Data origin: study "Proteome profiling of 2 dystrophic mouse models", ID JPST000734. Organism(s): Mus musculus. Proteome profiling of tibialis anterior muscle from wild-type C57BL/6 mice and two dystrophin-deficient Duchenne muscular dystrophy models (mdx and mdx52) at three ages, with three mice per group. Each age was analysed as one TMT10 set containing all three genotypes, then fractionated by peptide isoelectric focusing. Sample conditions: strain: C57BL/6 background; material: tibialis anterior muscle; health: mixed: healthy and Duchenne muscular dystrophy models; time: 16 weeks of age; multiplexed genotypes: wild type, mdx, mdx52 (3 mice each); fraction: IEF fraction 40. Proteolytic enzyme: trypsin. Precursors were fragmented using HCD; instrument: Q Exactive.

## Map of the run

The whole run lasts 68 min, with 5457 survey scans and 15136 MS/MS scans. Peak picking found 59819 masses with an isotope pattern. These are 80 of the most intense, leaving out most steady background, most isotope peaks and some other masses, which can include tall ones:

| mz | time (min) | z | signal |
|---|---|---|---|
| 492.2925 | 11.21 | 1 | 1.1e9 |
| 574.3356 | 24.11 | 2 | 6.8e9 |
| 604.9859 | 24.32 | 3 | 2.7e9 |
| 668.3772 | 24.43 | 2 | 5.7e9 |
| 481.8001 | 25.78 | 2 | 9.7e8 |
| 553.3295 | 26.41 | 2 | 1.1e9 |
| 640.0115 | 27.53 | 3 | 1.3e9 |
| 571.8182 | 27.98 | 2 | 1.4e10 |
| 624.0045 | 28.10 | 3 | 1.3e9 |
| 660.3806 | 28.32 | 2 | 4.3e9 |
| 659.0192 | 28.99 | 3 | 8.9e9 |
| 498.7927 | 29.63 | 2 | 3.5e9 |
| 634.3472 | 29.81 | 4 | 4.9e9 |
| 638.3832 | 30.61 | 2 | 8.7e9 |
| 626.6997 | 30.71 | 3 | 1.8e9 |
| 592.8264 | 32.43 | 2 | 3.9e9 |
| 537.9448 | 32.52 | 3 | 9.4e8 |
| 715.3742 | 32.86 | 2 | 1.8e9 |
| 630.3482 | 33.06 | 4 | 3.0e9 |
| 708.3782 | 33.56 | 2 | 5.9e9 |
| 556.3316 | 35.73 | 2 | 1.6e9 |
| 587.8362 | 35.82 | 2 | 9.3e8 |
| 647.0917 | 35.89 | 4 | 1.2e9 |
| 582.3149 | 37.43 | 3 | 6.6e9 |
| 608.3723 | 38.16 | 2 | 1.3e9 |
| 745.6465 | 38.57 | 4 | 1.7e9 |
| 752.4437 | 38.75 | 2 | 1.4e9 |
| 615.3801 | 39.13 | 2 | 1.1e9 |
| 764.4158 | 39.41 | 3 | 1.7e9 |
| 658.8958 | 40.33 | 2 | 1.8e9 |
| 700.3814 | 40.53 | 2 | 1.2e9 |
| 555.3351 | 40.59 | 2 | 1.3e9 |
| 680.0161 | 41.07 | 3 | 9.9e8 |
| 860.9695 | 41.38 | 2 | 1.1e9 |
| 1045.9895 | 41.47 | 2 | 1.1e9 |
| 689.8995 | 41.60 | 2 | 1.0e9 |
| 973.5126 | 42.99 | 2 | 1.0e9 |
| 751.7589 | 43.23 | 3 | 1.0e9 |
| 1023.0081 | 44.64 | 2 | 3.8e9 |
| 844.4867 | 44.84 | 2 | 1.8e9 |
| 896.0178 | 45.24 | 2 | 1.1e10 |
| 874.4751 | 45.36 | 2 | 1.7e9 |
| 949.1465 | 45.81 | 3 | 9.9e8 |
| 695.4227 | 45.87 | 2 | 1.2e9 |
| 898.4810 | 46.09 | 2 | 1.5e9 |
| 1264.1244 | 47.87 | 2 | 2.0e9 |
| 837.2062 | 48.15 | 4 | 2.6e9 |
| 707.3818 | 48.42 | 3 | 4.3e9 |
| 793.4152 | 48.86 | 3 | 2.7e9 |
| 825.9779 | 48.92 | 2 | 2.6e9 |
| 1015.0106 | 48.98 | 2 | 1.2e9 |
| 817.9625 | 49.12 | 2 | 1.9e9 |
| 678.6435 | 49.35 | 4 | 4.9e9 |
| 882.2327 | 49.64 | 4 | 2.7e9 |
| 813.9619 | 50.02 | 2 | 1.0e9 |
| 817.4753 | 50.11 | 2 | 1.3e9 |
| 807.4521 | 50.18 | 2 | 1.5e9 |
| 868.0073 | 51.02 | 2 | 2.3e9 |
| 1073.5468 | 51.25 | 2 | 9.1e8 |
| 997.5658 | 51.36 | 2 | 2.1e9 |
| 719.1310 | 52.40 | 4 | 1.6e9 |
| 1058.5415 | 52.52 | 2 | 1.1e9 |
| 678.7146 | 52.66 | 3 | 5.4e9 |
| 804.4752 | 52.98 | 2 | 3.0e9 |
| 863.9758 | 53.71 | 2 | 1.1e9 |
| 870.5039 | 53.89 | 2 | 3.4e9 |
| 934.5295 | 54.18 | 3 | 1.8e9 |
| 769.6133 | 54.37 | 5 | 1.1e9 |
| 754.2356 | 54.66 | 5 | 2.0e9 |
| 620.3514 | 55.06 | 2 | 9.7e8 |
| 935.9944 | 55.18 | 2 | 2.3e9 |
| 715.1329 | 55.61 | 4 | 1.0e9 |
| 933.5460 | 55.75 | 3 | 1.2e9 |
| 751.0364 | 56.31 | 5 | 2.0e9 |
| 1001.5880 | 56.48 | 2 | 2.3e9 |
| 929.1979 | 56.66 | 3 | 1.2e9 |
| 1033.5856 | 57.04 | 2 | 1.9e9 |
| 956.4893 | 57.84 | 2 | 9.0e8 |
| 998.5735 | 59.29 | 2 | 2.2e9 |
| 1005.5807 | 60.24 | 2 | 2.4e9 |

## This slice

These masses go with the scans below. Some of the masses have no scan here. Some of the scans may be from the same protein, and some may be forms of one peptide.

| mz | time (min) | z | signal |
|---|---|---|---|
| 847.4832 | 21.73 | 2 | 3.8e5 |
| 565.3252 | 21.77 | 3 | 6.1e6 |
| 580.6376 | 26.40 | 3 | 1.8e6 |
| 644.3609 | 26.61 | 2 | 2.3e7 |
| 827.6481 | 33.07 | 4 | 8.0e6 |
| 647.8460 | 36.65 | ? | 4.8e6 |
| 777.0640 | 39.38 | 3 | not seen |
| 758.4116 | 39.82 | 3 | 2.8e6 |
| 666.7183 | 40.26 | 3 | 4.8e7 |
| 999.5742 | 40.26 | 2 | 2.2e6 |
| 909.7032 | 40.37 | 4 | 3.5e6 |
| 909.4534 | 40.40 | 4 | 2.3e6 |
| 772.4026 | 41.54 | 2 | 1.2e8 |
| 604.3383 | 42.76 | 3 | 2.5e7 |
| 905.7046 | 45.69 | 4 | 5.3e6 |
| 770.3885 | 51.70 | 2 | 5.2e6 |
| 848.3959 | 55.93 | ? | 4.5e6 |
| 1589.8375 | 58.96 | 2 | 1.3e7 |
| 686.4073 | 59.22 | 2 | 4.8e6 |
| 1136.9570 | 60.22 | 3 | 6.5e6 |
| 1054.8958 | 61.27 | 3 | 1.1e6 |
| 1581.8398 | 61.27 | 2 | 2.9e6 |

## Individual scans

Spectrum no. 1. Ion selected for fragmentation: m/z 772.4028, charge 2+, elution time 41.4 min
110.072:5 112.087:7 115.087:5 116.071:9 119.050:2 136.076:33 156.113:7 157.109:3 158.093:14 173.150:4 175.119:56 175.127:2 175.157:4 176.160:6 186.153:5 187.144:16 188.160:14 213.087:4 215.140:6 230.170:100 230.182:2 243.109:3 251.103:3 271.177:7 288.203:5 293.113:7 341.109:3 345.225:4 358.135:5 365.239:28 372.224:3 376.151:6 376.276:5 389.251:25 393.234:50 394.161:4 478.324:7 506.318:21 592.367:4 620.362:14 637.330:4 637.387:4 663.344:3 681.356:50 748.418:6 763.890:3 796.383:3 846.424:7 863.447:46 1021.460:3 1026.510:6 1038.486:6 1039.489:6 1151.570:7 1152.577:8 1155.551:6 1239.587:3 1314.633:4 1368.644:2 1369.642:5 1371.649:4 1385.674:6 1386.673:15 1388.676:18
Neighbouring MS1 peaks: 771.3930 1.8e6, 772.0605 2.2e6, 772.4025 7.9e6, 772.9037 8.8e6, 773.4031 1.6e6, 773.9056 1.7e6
Suggested sequence: [TMT6plex]-YLNQDYETLR
Confidence in the match: almost certain
Ion assignments: 175.119 y1 | 288.203 y2 | 389.251 y3 | 681.356 y5 | 796.383 y6 | 1038.486 y8 | 1151.570 y9 | 393.234 b1 | 506.318 b2 | 620.362 b3 | 748.418 b4 | 863.447 b5 | 1026.510 b6 | 1155.551 b7 | 157.109 y1-H2O | 158.093 y1-NH3 | 271.177 y2-NH3 | 372.224 y3-NH3 | 663.344 y5-H2O | 1021.460 y8-NH3 | 846.424 b5-NH3 | 365.239 a1 | 478.324 a2 | 592.367 a3 | 763.890 precursor-NH3++ | 187.144 internal TL-CO | 215.140 internal TL | 243.109 internal NQ | 293.113 internal YE | 358.135 internal NQD | 376.151 internal YET-H2O | 394.161 internal YET | 112.087 R-NH3 immonium | 136.076 Y immonium | 230.170 whole tag | 1039.489 y8 iso1 | 1152.577 y9 iso1

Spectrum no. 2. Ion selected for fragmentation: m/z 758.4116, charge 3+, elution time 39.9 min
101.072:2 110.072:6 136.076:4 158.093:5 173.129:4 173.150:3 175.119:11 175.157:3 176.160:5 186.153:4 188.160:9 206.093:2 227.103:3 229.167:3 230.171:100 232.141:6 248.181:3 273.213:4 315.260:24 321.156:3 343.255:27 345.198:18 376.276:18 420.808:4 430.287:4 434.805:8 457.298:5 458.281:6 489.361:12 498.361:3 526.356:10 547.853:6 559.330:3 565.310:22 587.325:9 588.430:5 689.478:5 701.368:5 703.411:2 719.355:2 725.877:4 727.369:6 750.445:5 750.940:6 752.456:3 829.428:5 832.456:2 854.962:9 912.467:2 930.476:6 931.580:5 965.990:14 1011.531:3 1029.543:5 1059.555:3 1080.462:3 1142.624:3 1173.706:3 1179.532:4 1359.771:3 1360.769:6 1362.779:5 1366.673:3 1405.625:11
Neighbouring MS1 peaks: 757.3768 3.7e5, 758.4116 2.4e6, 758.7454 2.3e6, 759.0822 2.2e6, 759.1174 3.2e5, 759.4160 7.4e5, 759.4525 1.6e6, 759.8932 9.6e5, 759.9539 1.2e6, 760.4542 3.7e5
Suggested sequence: [TMT6plex]-LPAK[TMT6plex]PEVSSD[Dehydrated]EDVQYR
Confidence in the match: less likely
Other candidates: [TMT6plex]-LPAK[TMT6plex]PEVSSDED[Dehydrated]VQYR (less likely); [TMT6plex]-LPAK[TMT6plex]PEVSS[Dehydrated]DEDVQYR (less likely); [TMT6plex]-LPAK[TMT6plex]PEVS[Dehydrated]SDEDVQYR (less likely)
Ion assignments (top candidate): 175.119 y1 | 565.310 y4 | 1080.462 y9 | 1179.532 y10 | 1405.625 y12 | 965.990 y15++ | 343.255 b1 | 434.805 b4++ | 547.853 b6++ | 854.962 b12++ | 158.093 y1-NH3 | 321.156 y2-NH3 | 315.260 a1 | 526.356 internal PAK[TMT6plex] | 752.456 internal PAK[TMT6plex]PE | 101.072 Q immonium | 136.076 Y immonium | 230.171 whole tag

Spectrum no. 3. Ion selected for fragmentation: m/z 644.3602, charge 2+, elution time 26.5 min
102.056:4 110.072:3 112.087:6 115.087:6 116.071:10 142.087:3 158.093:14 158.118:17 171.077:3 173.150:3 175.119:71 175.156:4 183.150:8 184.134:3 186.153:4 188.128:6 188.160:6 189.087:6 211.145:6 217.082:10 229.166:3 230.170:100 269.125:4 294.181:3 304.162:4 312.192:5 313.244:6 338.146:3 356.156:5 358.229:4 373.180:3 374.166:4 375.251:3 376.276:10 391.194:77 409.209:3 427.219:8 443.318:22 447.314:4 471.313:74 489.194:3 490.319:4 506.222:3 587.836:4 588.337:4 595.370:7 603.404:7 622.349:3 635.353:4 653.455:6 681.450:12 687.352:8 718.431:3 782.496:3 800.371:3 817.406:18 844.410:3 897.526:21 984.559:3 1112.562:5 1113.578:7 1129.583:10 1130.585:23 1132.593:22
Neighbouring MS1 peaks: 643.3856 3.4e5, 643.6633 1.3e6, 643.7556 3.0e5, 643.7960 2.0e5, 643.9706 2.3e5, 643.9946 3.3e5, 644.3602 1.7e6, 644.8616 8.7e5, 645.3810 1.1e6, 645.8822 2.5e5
Suggested sequence: [Acetyl]-AK[TMT6plex]PLTDSER
Confidence in the match: almost certain
Ion assignments: 175.119 y1 | 304.162 y2 | 391.194 y3 | 506.222 y4 | 817.406 y7 | 409.209 y7++ | 587.836 y8++ | 471.313 b2 | 681.450 b4 | 782.496 b5 | 897.526 b6 | 984.559 b7 | 158.093 y1-NH3 | 373.180 y3-H2O | 374.166 y3-NH3 | 489.194 y4-NH3 | 443.318 a2 | 653.455 a4 | 635.353 precursor-H2O++ | 183.150 internal PL-CO | 189.087 internal TD-CO | 211.145 internal PL | 217.082 internal TD | 294.181 internal PLT-H2O | 312.192 internal PLT | 427.219 internal PLTD | 102.056 E immonium | 112.087 R-NH3 immonium | 230.170 whole tag | 588.337 y8++ iso1

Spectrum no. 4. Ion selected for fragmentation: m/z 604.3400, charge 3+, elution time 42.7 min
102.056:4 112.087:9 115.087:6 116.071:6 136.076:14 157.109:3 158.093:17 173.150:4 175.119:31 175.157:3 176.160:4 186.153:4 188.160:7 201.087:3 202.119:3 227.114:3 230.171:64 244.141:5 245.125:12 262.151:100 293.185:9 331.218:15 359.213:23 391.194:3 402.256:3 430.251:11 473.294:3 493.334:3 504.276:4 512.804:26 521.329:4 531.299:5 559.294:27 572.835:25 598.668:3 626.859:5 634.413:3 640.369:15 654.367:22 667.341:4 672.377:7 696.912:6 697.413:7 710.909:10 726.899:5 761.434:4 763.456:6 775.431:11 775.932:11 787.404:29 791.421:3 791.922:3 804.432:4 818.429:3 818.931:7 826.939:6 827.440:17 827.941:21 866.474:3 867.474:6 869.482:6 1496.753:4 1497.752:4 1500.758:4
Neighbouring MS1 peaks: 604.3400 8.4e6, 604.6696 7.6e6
Suggested sequence: [TMT6plex]-EAELDK[TMT6plex]YLESR
Confidence in the match: almost certain
Ion assignments: 175.119 y1 | 262.151 y2 | 391.194 y3 | 504.276 y4 | 667.341 y5 | 512.804 y6++ | 626.859 y8++ | 726.899 y10++ | 359.213 b1 | 430.251 b2 | 559.294 b3 | 672.377 b4 | 787.404 b5 | 572.835 b6++ | 654.367 b7++ | 710.909 b8++ | 775.431 b9++ | 157.109 y1-H2O | 158.093 y1-NH3 | 244.141 y2-H2O | 245.125 y2-NH3 | 331.218 a1 | 402.256 a2 | 531.299 a3 | 598.668 precursor-NH3+++ | 201.087 internal AE | 473.294 internal DK[TMT6plex] | 493.334 internal K[TMT6plex]Y-CO | 521.329 internal K[TMT6plex]Y | 634.413 internal K[TMT6plex]YL | 763.456 internal K[TMT6plex]YLE | 102.056 E immonium | 112.087 R-NH3 immonium | 136.076 Y immonium | 230.171 whole tag | 775.932 b9++ iso1

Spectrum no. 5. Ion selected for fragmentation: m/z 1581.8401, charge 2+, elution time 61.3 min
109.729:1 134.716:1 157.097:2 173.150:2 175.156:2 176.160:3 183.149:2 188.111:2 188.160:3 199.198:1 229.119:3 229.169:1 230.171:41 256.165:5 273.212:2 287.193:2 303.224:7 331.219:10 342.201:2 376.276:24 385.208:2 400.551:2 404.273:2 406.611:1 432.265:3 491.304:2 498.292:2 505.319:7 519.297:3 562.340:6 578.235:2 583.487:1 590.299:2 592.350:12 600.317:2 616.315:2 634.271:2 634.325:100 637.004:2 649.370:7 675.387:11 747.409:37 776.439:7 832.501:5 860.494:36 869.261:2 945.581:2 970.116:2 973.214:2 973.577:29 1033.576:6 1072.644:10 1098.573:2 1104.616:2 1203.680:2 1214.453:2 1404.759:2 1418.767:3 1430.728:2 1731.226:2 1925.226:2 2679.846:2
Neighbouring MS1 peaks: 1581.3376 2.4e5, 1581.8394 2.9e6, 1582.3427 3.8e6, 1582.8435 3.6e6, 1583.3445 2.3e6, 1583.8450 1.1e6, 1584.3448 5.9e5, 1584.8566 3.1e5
Suggested sequence: [TMT6plex]-TTSDLLLVMSNLYSLNAGSLTM[Oxidation]SEK[TMT6plex]
Confidence in the match: almost certain
Ion assignments: 376.276 y1 | 505.319 y2 | 592.350 y3 | 331.219 b1 | 432.265 b2 | 519.297 b3 | 634.325 b4 | 747.409 b5 | 860.494 b6 | 973.577 b7 | 1072.644 b8 | 1203.680 b9 | 1404.759 b11 | 675.387 y4-CH4SO | 776.439 y5-CH4SO | 1033.576 y8-CH4SO | 1104.616 y9-CH4SO | 1418.767 y12-CH4SO | 616.315 b4-H2O | 303.224 a1 | 404.273 a2 | 491.304 a3 | 832.501 a6 | 945.581 a7 | 229.119 internal DL | 342.201 internal DLL | 230.171 whole tag

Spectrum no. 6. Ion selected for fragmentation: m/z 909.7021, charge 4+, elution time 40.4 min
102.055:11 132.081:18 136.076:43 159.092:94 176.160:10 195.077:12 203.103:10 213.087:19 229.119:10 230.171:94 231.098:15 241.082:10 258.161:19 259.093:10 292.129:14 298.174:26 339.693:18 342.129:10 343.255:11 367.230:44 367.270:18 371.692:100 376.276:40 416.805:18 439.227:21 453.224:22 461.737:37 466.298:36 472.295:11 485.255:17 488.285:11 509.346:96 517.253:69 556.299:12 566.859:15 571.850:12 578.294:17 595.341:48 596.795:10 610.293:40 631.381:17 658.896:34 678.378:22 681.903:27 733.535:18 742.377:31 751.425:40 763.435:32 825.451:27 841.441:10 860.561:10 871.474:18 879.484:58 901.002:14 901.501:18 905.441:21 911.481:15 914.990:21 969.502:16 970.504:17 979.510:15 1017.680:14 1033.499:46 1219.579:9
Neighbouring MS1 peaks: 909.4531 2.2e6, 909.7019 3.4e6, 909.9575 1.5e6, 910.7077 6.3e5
Suggested sequence: [TMT6plex]-HVEM[Oxidation]YQWVETEESSEYTEDGQVK[TMT6plex]K[TMT6plex] selected as M+1
Confidence in the match: almost certain
Ion assignments: 376.276 y1 | 733.535 y2 | 367.270 y2++ | 416.805 y3++ | 1017.680 y5 | 509.346 y5++ | 566.859 y6++ | 631.381 y7++ | 681.903 y8++ | 763.435 y9++ | 871.474 y11++ | 914.990 y12++ | 979.510 y13++ | 367.230 b1 | 466.298 b2 | 595.341 b3 | 298.174 b3++ | 742.377 b4 | 371.692 b4++ | 905.441 b5 | 453.224 b5++ | 1033.499 b6 | 517.253 b6++ | 1219.579 b7 | 610.293 b7++ | 970.504 y13-H2O++ | 678.378 b4-CH4SO | 841.441 b5-CH4SO | 969.502 b6-CH4SO | 203.103 internal ET-CO | 213.087 internal ET-H2O | 229.119 internal VE | 231.098 internal ET | 241.082 internal EE-H2O | 259.093 internal EE | 292.129 internal YQ | 102.055 E immonium | 136.076 Y immonium | 159.092 W immonium | 230.171 whole tag

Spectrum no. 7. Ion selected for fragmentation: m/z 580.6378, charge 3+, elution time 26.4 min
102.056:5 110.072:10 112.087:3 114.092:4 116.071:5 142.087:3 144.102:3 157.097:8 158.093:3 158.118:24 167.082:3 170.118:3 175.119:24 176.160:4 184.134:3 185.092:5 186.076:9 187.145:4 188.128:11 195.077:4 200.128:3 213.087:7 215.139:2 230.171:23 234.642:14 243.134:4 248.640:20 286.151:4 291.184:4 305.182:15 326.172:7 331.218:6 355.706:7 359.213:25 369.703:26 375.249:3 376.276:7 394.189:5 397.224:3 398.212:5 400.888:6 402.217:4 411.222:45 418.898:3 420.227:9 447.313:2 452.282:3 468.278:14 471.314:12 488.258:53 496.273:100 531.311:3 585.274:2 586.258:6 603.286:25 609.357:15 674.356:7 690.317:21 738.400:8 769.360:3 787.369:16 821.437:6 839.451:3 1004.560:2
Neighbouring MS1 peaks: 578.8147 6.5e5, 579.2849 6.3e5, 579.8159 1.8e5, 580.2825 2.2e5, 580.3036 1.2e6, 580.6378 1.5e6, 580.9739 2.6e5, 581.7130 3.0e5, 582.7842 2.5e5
Suggested sequence: [TMT6plex]-EHLETLPSN[Deamidated]GQQR selected as M+1
Confidence in the match: highly likely
Ion assignments: 175.119 y1 | 488.258 y4 | 603.286 y5 | 690.317 y6 | 787.369 y7 | 394.189 y7++ | 359.213 b1 | 496.273 b2 | 248.640 b2++ | 609.357 b3 | 305.182 b3++ | 738.400 b4 | 369.703 b4++ | 839.451 b5 | 420.227 b5++ | 158.093 y1-NH3 | 286.151 y2-NH3 | 586.258 y5-NH3 | 769.360 y7-H2O | 821.437 b5-H2O | 411.222 b5-H2O++ | 331.218 a1 | 468.278 a2 | 157.097 internal PS-CO | 167.082 internal PS-H2O | 185.092 internal PS | 187.145 internal TL-CO | 215.139 internal TL | 243.134 internal LE | 102.056 E immonium | 110.072 H immonium | 112.087 R-NH3 immonium | 230.171 whole tag

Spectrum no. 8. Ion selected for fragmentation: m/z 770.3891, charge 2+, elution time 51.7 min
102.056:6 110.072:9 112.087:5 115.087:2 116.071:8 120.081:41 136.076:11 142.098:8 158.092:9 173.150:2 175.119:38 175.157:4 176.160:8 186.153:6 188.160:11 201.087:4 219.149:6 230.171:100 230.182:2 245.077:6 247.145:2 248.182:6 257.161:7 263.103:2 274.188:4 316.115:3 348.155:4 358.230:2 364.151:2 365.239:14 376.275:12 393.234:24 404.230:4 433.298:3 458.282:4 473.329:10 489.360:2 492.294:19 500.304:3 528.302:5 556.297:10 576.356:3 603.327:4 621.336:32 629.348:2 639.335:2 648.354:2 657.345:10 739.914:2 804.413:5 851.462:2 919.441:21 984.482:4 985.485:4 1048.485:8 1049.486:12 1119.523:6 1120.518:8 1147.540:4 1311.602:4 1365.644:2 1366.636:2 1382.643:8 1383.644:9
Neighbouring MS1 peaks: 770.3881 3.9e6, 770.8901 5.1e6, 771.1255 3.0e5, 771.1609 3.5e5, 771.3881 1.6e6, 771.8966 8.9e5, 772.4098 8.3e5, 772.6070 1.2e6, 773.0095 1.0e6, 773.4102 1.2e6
Suggested sequence: [TMT6plex]-YYTFDEAFVR
Confidence in the match: almost certain
Ion assignments: 175.119 y1 | 274.188 y2 | 492.294 y4 | 621.336 y5 | 984.482 y8 | 1147.540 y9 | 393.234 b1 | 556.297 b2 | 657.345 b3 | 804.413 b4 | 919.441 b5 | 1048.485 b6 | 1119.523 b7 | 158.092 y1-NH3 | 257.161 y2-NH3 | 404.230 y3-NH3 | 603.327 y5-H2O | 639.335 b3-H2O | 365.239 a1 | 528.302 a2 | 629.348 a3 | 201.087 internal EA | 219.149 internal FV-CO | 245.077 internal DE | 247.145 internal FV | 263.103 internal FD | 316.115 internal DEA | 348.155 internal EAF | 364.151 internal TFD | 102.056 E immonium | 112.087 R-NH3 immonium | 120.081 F immonium | 136.076 Y immonium | 230.171 whole tag | 985.485 y8 iso1 | 1120.518 b7 iso1

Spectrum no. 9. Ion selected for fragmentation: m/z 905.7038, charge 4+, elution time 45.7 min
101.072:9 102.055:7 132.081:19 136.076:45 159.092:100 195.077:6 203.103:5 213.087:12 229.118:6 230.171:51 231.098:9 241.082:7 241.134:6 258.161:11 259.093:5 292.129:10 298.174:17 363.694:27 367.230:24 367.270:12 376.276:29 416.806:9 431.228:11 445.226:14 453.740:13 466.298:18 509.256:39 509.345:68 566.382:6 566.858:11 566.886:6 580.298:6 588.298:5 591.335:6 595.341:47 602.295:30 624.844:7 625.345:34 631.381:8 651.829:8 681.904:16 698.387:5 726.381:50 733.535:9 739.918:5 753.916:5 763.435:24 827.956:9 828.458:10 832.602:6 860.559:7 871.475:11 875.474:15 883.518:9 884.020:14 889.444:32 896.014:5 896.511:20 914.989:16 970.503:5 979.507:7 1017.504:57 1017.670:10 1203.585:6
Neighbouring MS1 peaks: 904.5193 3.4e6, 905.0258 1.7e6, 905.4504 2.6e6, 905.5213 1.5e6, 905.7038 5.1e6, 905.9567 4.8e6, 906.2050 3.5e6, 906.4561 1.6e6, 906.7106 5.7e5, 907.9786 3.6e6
Suggested sequence: [TMT6plex]-HVEMYQWVETEESSEYTEDGQVK[TMT6plex]K[TMT6plex] selected as M+1
Confidence in the match: almost certain
Ion assignments: 376.276 y1 | 733.535 y2 | 367.270 y2++ | 832.602 y3 | 416.806 y3++ | 509.345 y5++ | 566.858 y6++ | 631.381 y7++ | 681.904 y8++ | 763.435 y9++ | 827.956 y10++ | 871.475 y11++ | 914.989 y12++ | 979.507 y13++ | 367.230 b1 | 466.298 b2 | 595.341 b3 | 298.174 b3++ | 726.381 b4 | 363.694 b4++ | 889.444 b5 | 445.226 b5++ | 1017.504 b6 | 509.256 b6++ | 1203.585 b7 | 602.295 b7++ | 651.829 b8++ | 970.503 y13-H2O++ | 698.387 a4 | 203.103 internal ET-CO | 213.087 internal ET-H2O | 229.118 internal VE | 231.098 internal ET | 241.082 internal EE-H2O | 259.093 internal EE | 292.129 internal YQ | 101.072 Q immonium | 102.055 E immonium | 136.076 Y immonium | 159.092 W immonium | 230.171 whole tag | 828.458 y10++ iso1

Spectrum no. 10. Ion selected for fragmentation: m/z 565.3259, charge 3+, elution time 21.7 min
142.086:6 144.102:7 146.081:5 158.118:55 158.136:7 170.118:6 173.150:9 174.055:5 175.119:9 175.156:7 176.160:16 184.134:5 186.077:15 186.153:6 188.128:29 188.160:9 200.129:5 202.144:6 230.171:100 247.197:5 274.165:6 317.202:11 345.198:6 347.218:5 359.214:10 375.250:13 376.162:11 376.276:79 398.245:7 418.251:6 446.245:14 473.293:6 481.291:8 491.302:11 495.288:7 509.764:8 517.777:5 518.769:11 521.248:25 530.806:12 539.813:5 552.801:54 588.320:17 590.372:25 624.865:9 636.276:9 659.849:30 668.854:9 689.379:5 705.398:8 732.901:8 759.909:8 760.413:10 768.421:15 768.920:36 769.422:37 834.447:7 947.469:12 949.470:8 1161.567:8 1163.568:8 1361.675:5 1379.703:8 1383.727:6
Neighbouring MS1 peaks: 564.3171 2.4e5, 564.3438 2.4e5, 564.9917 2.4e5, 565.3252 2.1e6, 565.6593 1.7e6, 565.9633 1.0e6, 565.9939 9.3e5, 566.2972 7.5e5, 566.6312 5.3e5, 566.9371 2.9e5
Suggested sequence: [TMT6plex]-SEGK[TMT6plex]EDVDK[TMT6plex]
Confidence in the match: almost certain
Ion assignments: 376.276 y1 | 491.302 y2 | 590.372 y3 | 705.398 y4 | 834.447 y5 | 624.865 y7++ | 689.379 y8++ | 317.202 b1 | 446.245 b2 | 495.288 b5++ | 552.801 b6++ | 659.849 b8++ | 473.293 y2-H2O | 418.251 a2 | 230.171 whole tag

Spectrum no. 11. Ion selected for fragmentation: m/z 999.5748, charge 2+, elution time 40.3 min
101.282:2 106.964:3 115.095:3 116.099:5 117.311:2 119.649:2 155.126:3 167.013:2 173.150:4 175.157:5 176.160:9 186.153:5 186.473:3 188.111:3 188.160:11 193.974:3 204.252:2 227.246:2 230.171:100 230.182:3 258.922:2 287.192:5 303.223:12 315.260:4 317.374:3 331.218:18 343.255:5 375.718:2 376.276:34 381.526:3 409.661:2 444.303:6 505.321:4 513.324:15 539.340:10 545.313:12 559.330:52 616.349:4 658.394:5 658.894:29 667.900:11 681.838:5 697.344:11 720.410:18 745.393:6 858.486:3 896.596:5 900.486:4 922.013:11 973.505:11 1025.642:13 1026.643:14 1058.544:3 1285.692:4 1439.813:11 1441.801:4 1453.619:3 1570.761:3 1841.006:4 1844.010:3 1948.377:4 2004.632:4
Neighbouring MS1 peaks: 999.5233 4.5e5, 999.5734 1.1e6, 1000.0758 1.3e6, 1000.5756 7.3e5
Suggested sequence: [TMT6plex]-TLDGELDEK[TMT6plex]YK[TMT6plex]
Confidence in the match: almost certain
Ion assignments: 376.276 y1 | 539.340 y2 | 896.596 y3 | 1025.642 y4 | 1439.813 y8 | 720.410 y8++ | 331.218 b1 | 444.303 b2 | 559.330 b3 | 616.349 b4 | 745.393 b5 | 858.486 b6 | 973.505 b7 | 1441.801 b9-H2O | 303.223 a1 | 230.171 whole tag | 1026.643 y4 iso1

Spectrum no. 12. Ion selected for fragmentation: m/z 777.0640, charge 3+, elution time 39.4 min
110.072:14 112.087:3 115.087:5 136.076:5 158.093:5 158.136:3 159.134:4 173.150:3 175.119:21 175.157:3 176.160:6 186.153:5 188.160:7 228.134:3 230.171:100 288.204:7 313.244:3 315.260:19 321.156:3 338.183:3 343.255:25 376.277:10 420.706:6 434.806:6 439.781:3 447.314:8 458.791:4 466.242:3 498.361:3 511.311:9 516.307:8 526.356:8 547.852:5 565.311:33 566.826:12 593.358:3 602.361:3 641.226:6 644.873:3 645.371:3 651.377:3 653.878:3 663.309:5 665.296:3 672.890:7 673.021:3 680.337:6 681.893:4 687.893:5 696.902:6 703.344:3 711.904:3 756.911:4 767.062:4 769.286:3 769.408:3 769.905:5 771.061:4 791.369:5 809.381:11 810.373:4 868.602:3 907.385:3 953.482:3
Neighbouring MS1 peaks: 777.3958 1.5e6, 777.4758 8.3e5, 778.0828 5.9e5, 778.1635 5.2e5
Suggested sequence: [TMT6plex]-LPAK[TMT6plex]PEVSSDEDVQYR with a calcium ion in place of two protons (+37.947 Da) (unlocalised)
Confidence in the match: highly likely
Ion assignments: 175.119 y1 | 338.183 y2 | 466.242 y3 | 565.311 y4 | 680.337 y5 | 809.381 y6 | 343.255 b1 | 868.602 b4 | 434.806 b4++ | 566.826 b6++ | 158.093 y1-NH3 | 321.156 y2-NH3 | 663.309 y5-NH3 | 791.369 y6-H2O | 907.385 y7-NH3 | 315.260 a1 | 771.061 precursor-H2O+++ | 526.356 internal PAK[TMT6plex] | 112.087 R-NH3 immonium | 136.076 Y immonium | 230.171 whole tag

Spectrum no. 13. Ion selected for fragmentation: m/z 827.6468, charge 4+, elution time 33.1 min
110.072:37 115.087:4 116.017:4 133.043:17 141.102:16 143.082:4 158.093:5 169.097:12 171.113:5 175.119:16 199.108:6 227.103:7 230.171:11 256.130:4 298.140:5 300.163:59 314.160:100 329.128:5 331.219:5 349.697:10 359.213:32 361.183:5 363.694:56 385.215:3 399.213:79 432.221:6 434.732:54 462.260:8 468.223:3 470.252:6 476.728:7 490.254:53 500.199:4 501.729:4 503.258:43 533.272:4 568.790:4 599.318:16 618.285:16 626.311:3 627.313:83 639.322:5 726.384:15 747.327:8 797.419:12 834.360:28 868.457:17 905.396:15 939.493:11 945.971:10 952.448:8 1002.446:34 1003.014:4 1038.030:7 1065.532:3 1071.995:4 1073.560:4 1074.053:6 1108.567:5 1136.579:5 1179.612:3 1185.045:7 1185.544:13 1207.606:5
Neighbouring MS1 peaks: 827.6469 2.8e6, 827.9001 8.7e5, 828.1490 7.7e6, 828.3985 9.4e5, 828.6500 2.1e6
Suggested sequence: [TMT6plex]-EMHVAAAPEANARPSEIAAC[Carbamidomethyl]PASEDAAGER
Confidence in the match: almost certain
Ion assignments: 175.119 y1 | 361.183 y3 | 432.221 y4 | 503.258 y5 | 618.285 y6 | 747.327 y7 | 834.360 y8 | 905.396 y9 | 1002.446 y10 | 501.729 y10++ | 1071.995 y21++ | 1185.045 y23++ | 359.213 b1 | 490.254 b2 | 627.313 b3 | 314.160 b3++ | 726.384 b4 | 363.694 b4++ | 797.419 b5 | 399.213 b5++ | 868.457 b6 | 434.732 b6++ | 939.493 b7 | 470.252 b7++ | 945.971 b16++ | 1038.030 b18++ | 1073.560 b19++ | 158.093 y1-NH3 | 331.219 a1 | 462.260 a2 | 599.318 a3 | 115.087 internal AA-CO | 141.102 internal AP-CO | 143.082 internal AA | 169.097 internal AP | 171.113 internal VA | 199.108 internal PE-CO | 227.103 internal PE | 256.130 internal PAS | 298.140 internal APE | 329.128 internal AC[Carbamidomethyl]P | 500.199 internal PASED | 639.322 internal PEANAR | 110.072 H immonium | 133.043 C(cam) immonium | 230.171 whole tag | 1074.053 b19++ iso1 | 1185.544 y23++ iso1

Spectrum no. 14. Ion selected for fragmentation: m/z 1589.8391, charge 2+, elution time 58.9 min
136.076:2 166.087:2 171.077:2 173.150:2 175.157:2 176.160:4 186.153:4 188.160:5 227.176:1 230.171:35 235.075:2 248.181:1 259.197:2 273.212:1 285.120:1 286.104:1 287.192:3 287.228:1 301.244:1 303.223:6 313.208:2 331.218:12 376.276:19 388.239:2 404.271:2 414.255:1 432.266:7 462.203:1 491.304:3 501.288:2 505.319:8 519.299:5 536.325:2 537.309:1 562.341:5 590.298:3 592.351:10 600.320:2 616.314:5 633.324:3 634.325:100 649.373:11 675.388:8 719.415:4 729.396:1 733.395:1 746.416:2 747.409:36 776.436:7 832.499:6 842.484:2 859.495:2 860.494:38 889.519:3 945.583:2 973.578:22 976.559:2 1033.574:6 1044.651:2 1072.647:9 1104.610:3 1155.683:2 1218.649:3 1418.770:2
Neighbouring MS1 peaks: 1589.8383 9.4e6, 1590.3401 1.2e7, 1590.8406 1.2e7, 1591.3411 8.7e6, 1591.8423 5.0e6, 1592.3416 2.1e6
Relative to scan 5, this peptide measures about 16.00 Da heavier. The peaks in common include scan 5's b4, b5, b6, b7, b8, y1, y2 and y3.
Suggested sequence: [TMT6plex]-TTSDLLLVM[Oxidation]SNLYSLNAGSLTM[Oxidation]SEK[TMT6plex]
Confidence in the match: highly likely
Ion assignments: 376.276 y1 | 505.319 y2 | 592.351 y3 | 331.218 b1 | 432.266 b2 | 519.299 b3 | 634.325 b4 | 747.409 b5 | 860.494 b6 | 973.578 b7 | 1072.647 b8 | 675.388 y4-CH4SO | 776.436 y5-CH4SO | 889.519 y6-CH4SO | 976.559 y7-CH4SO | 1033.574 y8-CH4SO | 1104.610 y9-CH4SO | 1218.649 y10-CH4SO | 1418.770 y12-CH4SO | 414.255 b2-H2O | 501.288 b3-H2O | 616.314 b4-H2O | 729.396 b5-H2O | 842.484 b6-H2O | 1155.683 b9-CH4SO | 303.223 a1 | 404.271 a2 | 491.304 a3 | 719.415 a5 | 832.499 a6 | 945.583 a7 | 1044.651 a8 | 227.176 internal LL | 235.075 internal M[Oxidation]S | 462.203 internal M[Oxidation]SNL | 136.076 Y immonium | 230.171 whole tag

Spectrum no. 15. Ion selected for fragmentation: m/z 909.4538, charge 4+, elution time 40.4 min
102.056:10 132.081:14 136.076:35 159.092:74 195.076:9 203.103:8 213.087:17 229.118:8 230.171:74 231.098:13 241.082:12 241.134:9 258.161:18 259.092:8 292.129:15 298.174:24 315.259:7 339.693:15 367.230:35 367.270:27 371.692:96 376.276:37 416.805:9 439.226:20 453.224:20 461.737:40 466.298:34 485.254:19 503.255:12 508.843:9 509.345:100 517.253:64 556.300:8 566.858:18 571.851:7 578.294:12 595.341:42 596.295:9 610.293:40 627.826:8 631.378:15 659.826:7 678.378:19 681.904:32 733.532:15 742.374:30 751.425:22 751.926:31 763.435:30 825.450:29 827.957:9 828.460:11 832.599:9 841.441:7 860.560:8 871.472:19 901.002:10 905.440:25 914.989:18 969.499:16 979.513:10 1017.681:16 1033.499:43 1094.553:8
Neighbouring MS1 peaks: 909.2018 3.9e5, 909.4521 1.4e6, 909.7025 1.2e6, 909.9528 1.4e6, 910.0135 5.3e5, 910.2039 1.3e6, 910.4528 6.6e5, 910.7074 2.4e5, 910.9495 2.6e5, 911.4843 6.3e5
Suggested sequence: [TMT6plex]-HVEM[Oxidation]YQWVETEESSEYTEDGQVK[TMT6plex]K[TMT6plex]
Confidence in the match: almost certain
Ion assignments: 376.276 y1 | 733.532 y2 | 367.270 y2++ | 832.599 y3 | 416.805 y3++ | 1017.681 y5 | 509.345 y5++ | 566.858 y6++ | 631.378 y7++ | 681.904 y8++ | 763.435 y9++ | 827.957 y10++ | 871.472 y11++ | 914.989 y12++ | 979.513 y13++ | 1094.553 y15++ | 367.230 b1 | 466.298 b2 | 595.341 b3 | 298.174 b3++ | 742.374 b4 | 371.692 b4++ | 905.440 b5 | 453.224 b5++ | 1033.499 b6 | 517.253 b6++ | 610.293 b7++ | 659.826 b8++ | 678.378 b4-CH4SO | 841.441 b5-CH4SO | 969.499 b6-CH4SO | 203.103 internal ET-CO | 213.087 internal ET-H2O | 229.118 internal VE | 231.098 internal ET | 241.082 internal EE-H2O | 259.092 internal EE | 292.129 internal YQ | 102.056 E immonium | 136.076 Y immonium | 159.092 W immonium | 230.171 whole tag | 828.460 y10++ iso1

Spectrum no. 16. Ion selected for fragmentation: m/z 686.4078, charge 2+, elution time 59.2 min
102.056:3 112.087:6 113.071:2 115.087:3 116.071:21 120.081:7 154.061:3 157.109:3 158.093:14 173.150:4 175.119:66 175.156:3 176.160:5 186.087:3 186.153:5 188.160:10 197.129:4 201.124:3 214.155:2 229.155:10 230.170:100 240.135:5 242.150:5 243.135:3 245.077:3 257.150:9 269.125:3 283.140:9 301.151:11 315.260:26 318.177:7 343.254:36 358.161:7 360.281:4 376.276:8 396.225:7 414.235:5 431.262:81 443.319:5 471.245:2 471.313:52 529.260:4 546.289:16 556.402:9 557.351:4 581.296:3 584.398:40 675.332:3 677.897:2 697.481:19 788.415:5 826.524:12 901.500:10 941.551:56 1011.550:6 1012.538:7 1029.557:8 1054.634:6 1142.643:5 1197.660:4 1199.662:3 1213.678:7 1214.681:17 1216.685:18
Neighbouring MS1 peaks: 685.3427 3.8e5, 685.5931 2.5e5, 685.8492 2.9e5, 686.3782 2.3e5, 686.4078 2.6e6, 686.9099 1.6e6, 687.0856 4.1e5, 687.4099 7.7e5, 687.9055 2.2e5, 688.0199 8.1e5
Suggested sequence: [TMT6plex]-LQLLEDLE[Methyl]R
Confidence in the match: highly likely
Ion assignments: 175.119 y1 | 318.177 y2 | 431.262 y3 | 546.289 y4 | 675.332 y5 | 788.415 y6 | 901.500 y7 | 1029.557 y8 | 343.254 b1 | 471.313 b2 | 584.398 b3 | 697.481 b4 | 826.524 b5 | 941.551 b6 | 1054.634 b7 | 157.109 y1-H2O | 158.093 y1-NH3 | 301.151 y2-NH3 | 414.235 y3-NH3 | 529.260 y4-NH3 | 1011.550 y8-H2O | 1012.538 y8-NH3 | 315.260 a1 | 443.319 a2 | 556.402 a3 | 677.897 precursor-NH3++ | 214.155 internal QL-CO | 229.155 internal LE[Methyl]-CO | 242.150 internal QL | 243.135 internal LE | 245.077 internal ED | 257.150 internal LE[Methyl] | 358.161 internal LED | 471.245 internal LLED | 102.056 E immonium | 112.087 R-NH3 immonium | 230.170 whole tag

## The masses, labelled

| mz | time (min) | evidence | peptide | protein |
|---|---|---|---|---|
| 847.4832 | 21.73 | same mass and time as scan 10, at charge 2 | [TMT6plex]-SEGK[TMT6plex]EDVDK[TMT6plex] | Hspa4l |
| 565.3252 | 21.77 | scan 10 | [TMT6plex]-SEGK[TMT6plex]EDVDK[TMT6plex] | Hspa4l |
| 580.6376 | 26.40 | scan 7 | [TMT6plex]-EHLETLPSN[Deamidated]GQQR selected as M+1 | Tacc2 |
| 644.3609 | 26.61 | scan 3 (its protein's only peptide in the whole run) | [Acetyl]-AK[TMT6plex]PLTDSER | Pygb (rests on one peptide) |
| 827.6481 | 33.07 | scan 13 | [TMT6plex]-EMHVAAAPEANARPSEIAAC[Carbamidomethyl]PASEDAAGER | Tacc2 |
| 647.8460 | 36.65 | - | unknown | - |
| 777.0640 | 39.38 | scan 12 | [TMT6plex]-LPAK[TMT6plex]PEVSSDEDVQYR plus a calcium ion in place of two protons (+37.947 Da), site not determined | Hadha |
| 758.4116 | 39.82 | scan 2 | [TMT6plex]-LPAK[TMT6plex]PEVSSD[Dehydrated]EDVQYR (only a guess) | Hadha, if the peptide is right |
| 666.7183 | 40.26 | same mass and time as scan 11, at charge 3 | [TMT6plex]-TLDGELDEK[TMT6plex]YK[TMT6plex] | Lamb1 |
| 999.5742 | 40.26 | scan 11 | [TMT6plex]-TLDGELDEK[TMT6plex]YK[TMT6plex] | Lamb1 |
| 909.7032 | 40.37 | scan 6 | [TMT6plex]-HVEM[Oxidation]YQWVETEESSEYTEDGQVK[TMT6plex]K[TMT6plex] selected as M+1 | Tmem43 |
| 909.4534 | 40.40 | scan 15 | [TMT6plex]-HVEM[Oxidation]YQWVETEESSEYTEDGQVK[TMT6plex]K[TMT6plex] | Tmem43 |
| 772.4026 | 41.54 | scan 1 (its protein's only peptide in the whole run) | [TMT6plex]-YLNQDYETLR | Capn2 (rests on one peptide) |
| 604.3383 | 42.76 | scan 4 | [TMT6plex]-EAELDK[TMT6plex]YLESR | Ppm1a |
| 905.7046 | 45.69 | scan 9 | [TMT6plex]-HVEMYQWVETEESSEYTEDGQVK[TMT6plex]K[TMT6plex] selected as M+1 | Tmem43 |
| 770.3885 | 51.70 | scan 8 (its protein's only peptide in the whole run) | [TMT6plex]-YYTFDEAFVR | Fibp (rests on one peptide) |
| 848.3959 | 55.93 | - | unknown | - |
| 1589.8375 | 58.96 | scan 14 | [TMT6plex]-TTSDLLLVM[Oxidation]SNLYSLNAGSLTM[Oxidation]SEK[TMT6plex] | Ugp2 |
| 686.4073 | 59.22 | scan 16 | [TMT6plex]-LQLLEDLE[Methyl]R | Lamb1 |
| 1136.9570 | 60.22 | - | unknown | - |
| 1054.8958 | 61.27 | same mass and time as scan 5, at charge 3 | [TMT6plex]-TTSDLLLVMSNLYSLNAGSLTM[Oxidation]SEK[TMT6plex] | Ugp2 |
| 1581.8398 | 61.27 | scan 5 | [TMT6plex]-TTSDLLLVMSNLYSLNAGSLTM[Oxidation]SEK[TMT6plex] | Ugp2 |

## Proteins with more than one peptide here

- Scans 7 and 13: 2 peptides of Transforming, acidic coiled-coil containing protein 2 (Tacc2, E9Q8T1). These scans cover residues 1281-1310 and 1528-1540 of its 2879 residues.
- Scans 11 and 16: 2 peptides of Laminin subunit beta-1 (Lamb1, P02469). These scans cover residues 1689-1699 and 1737-1745 of its 1786 residues.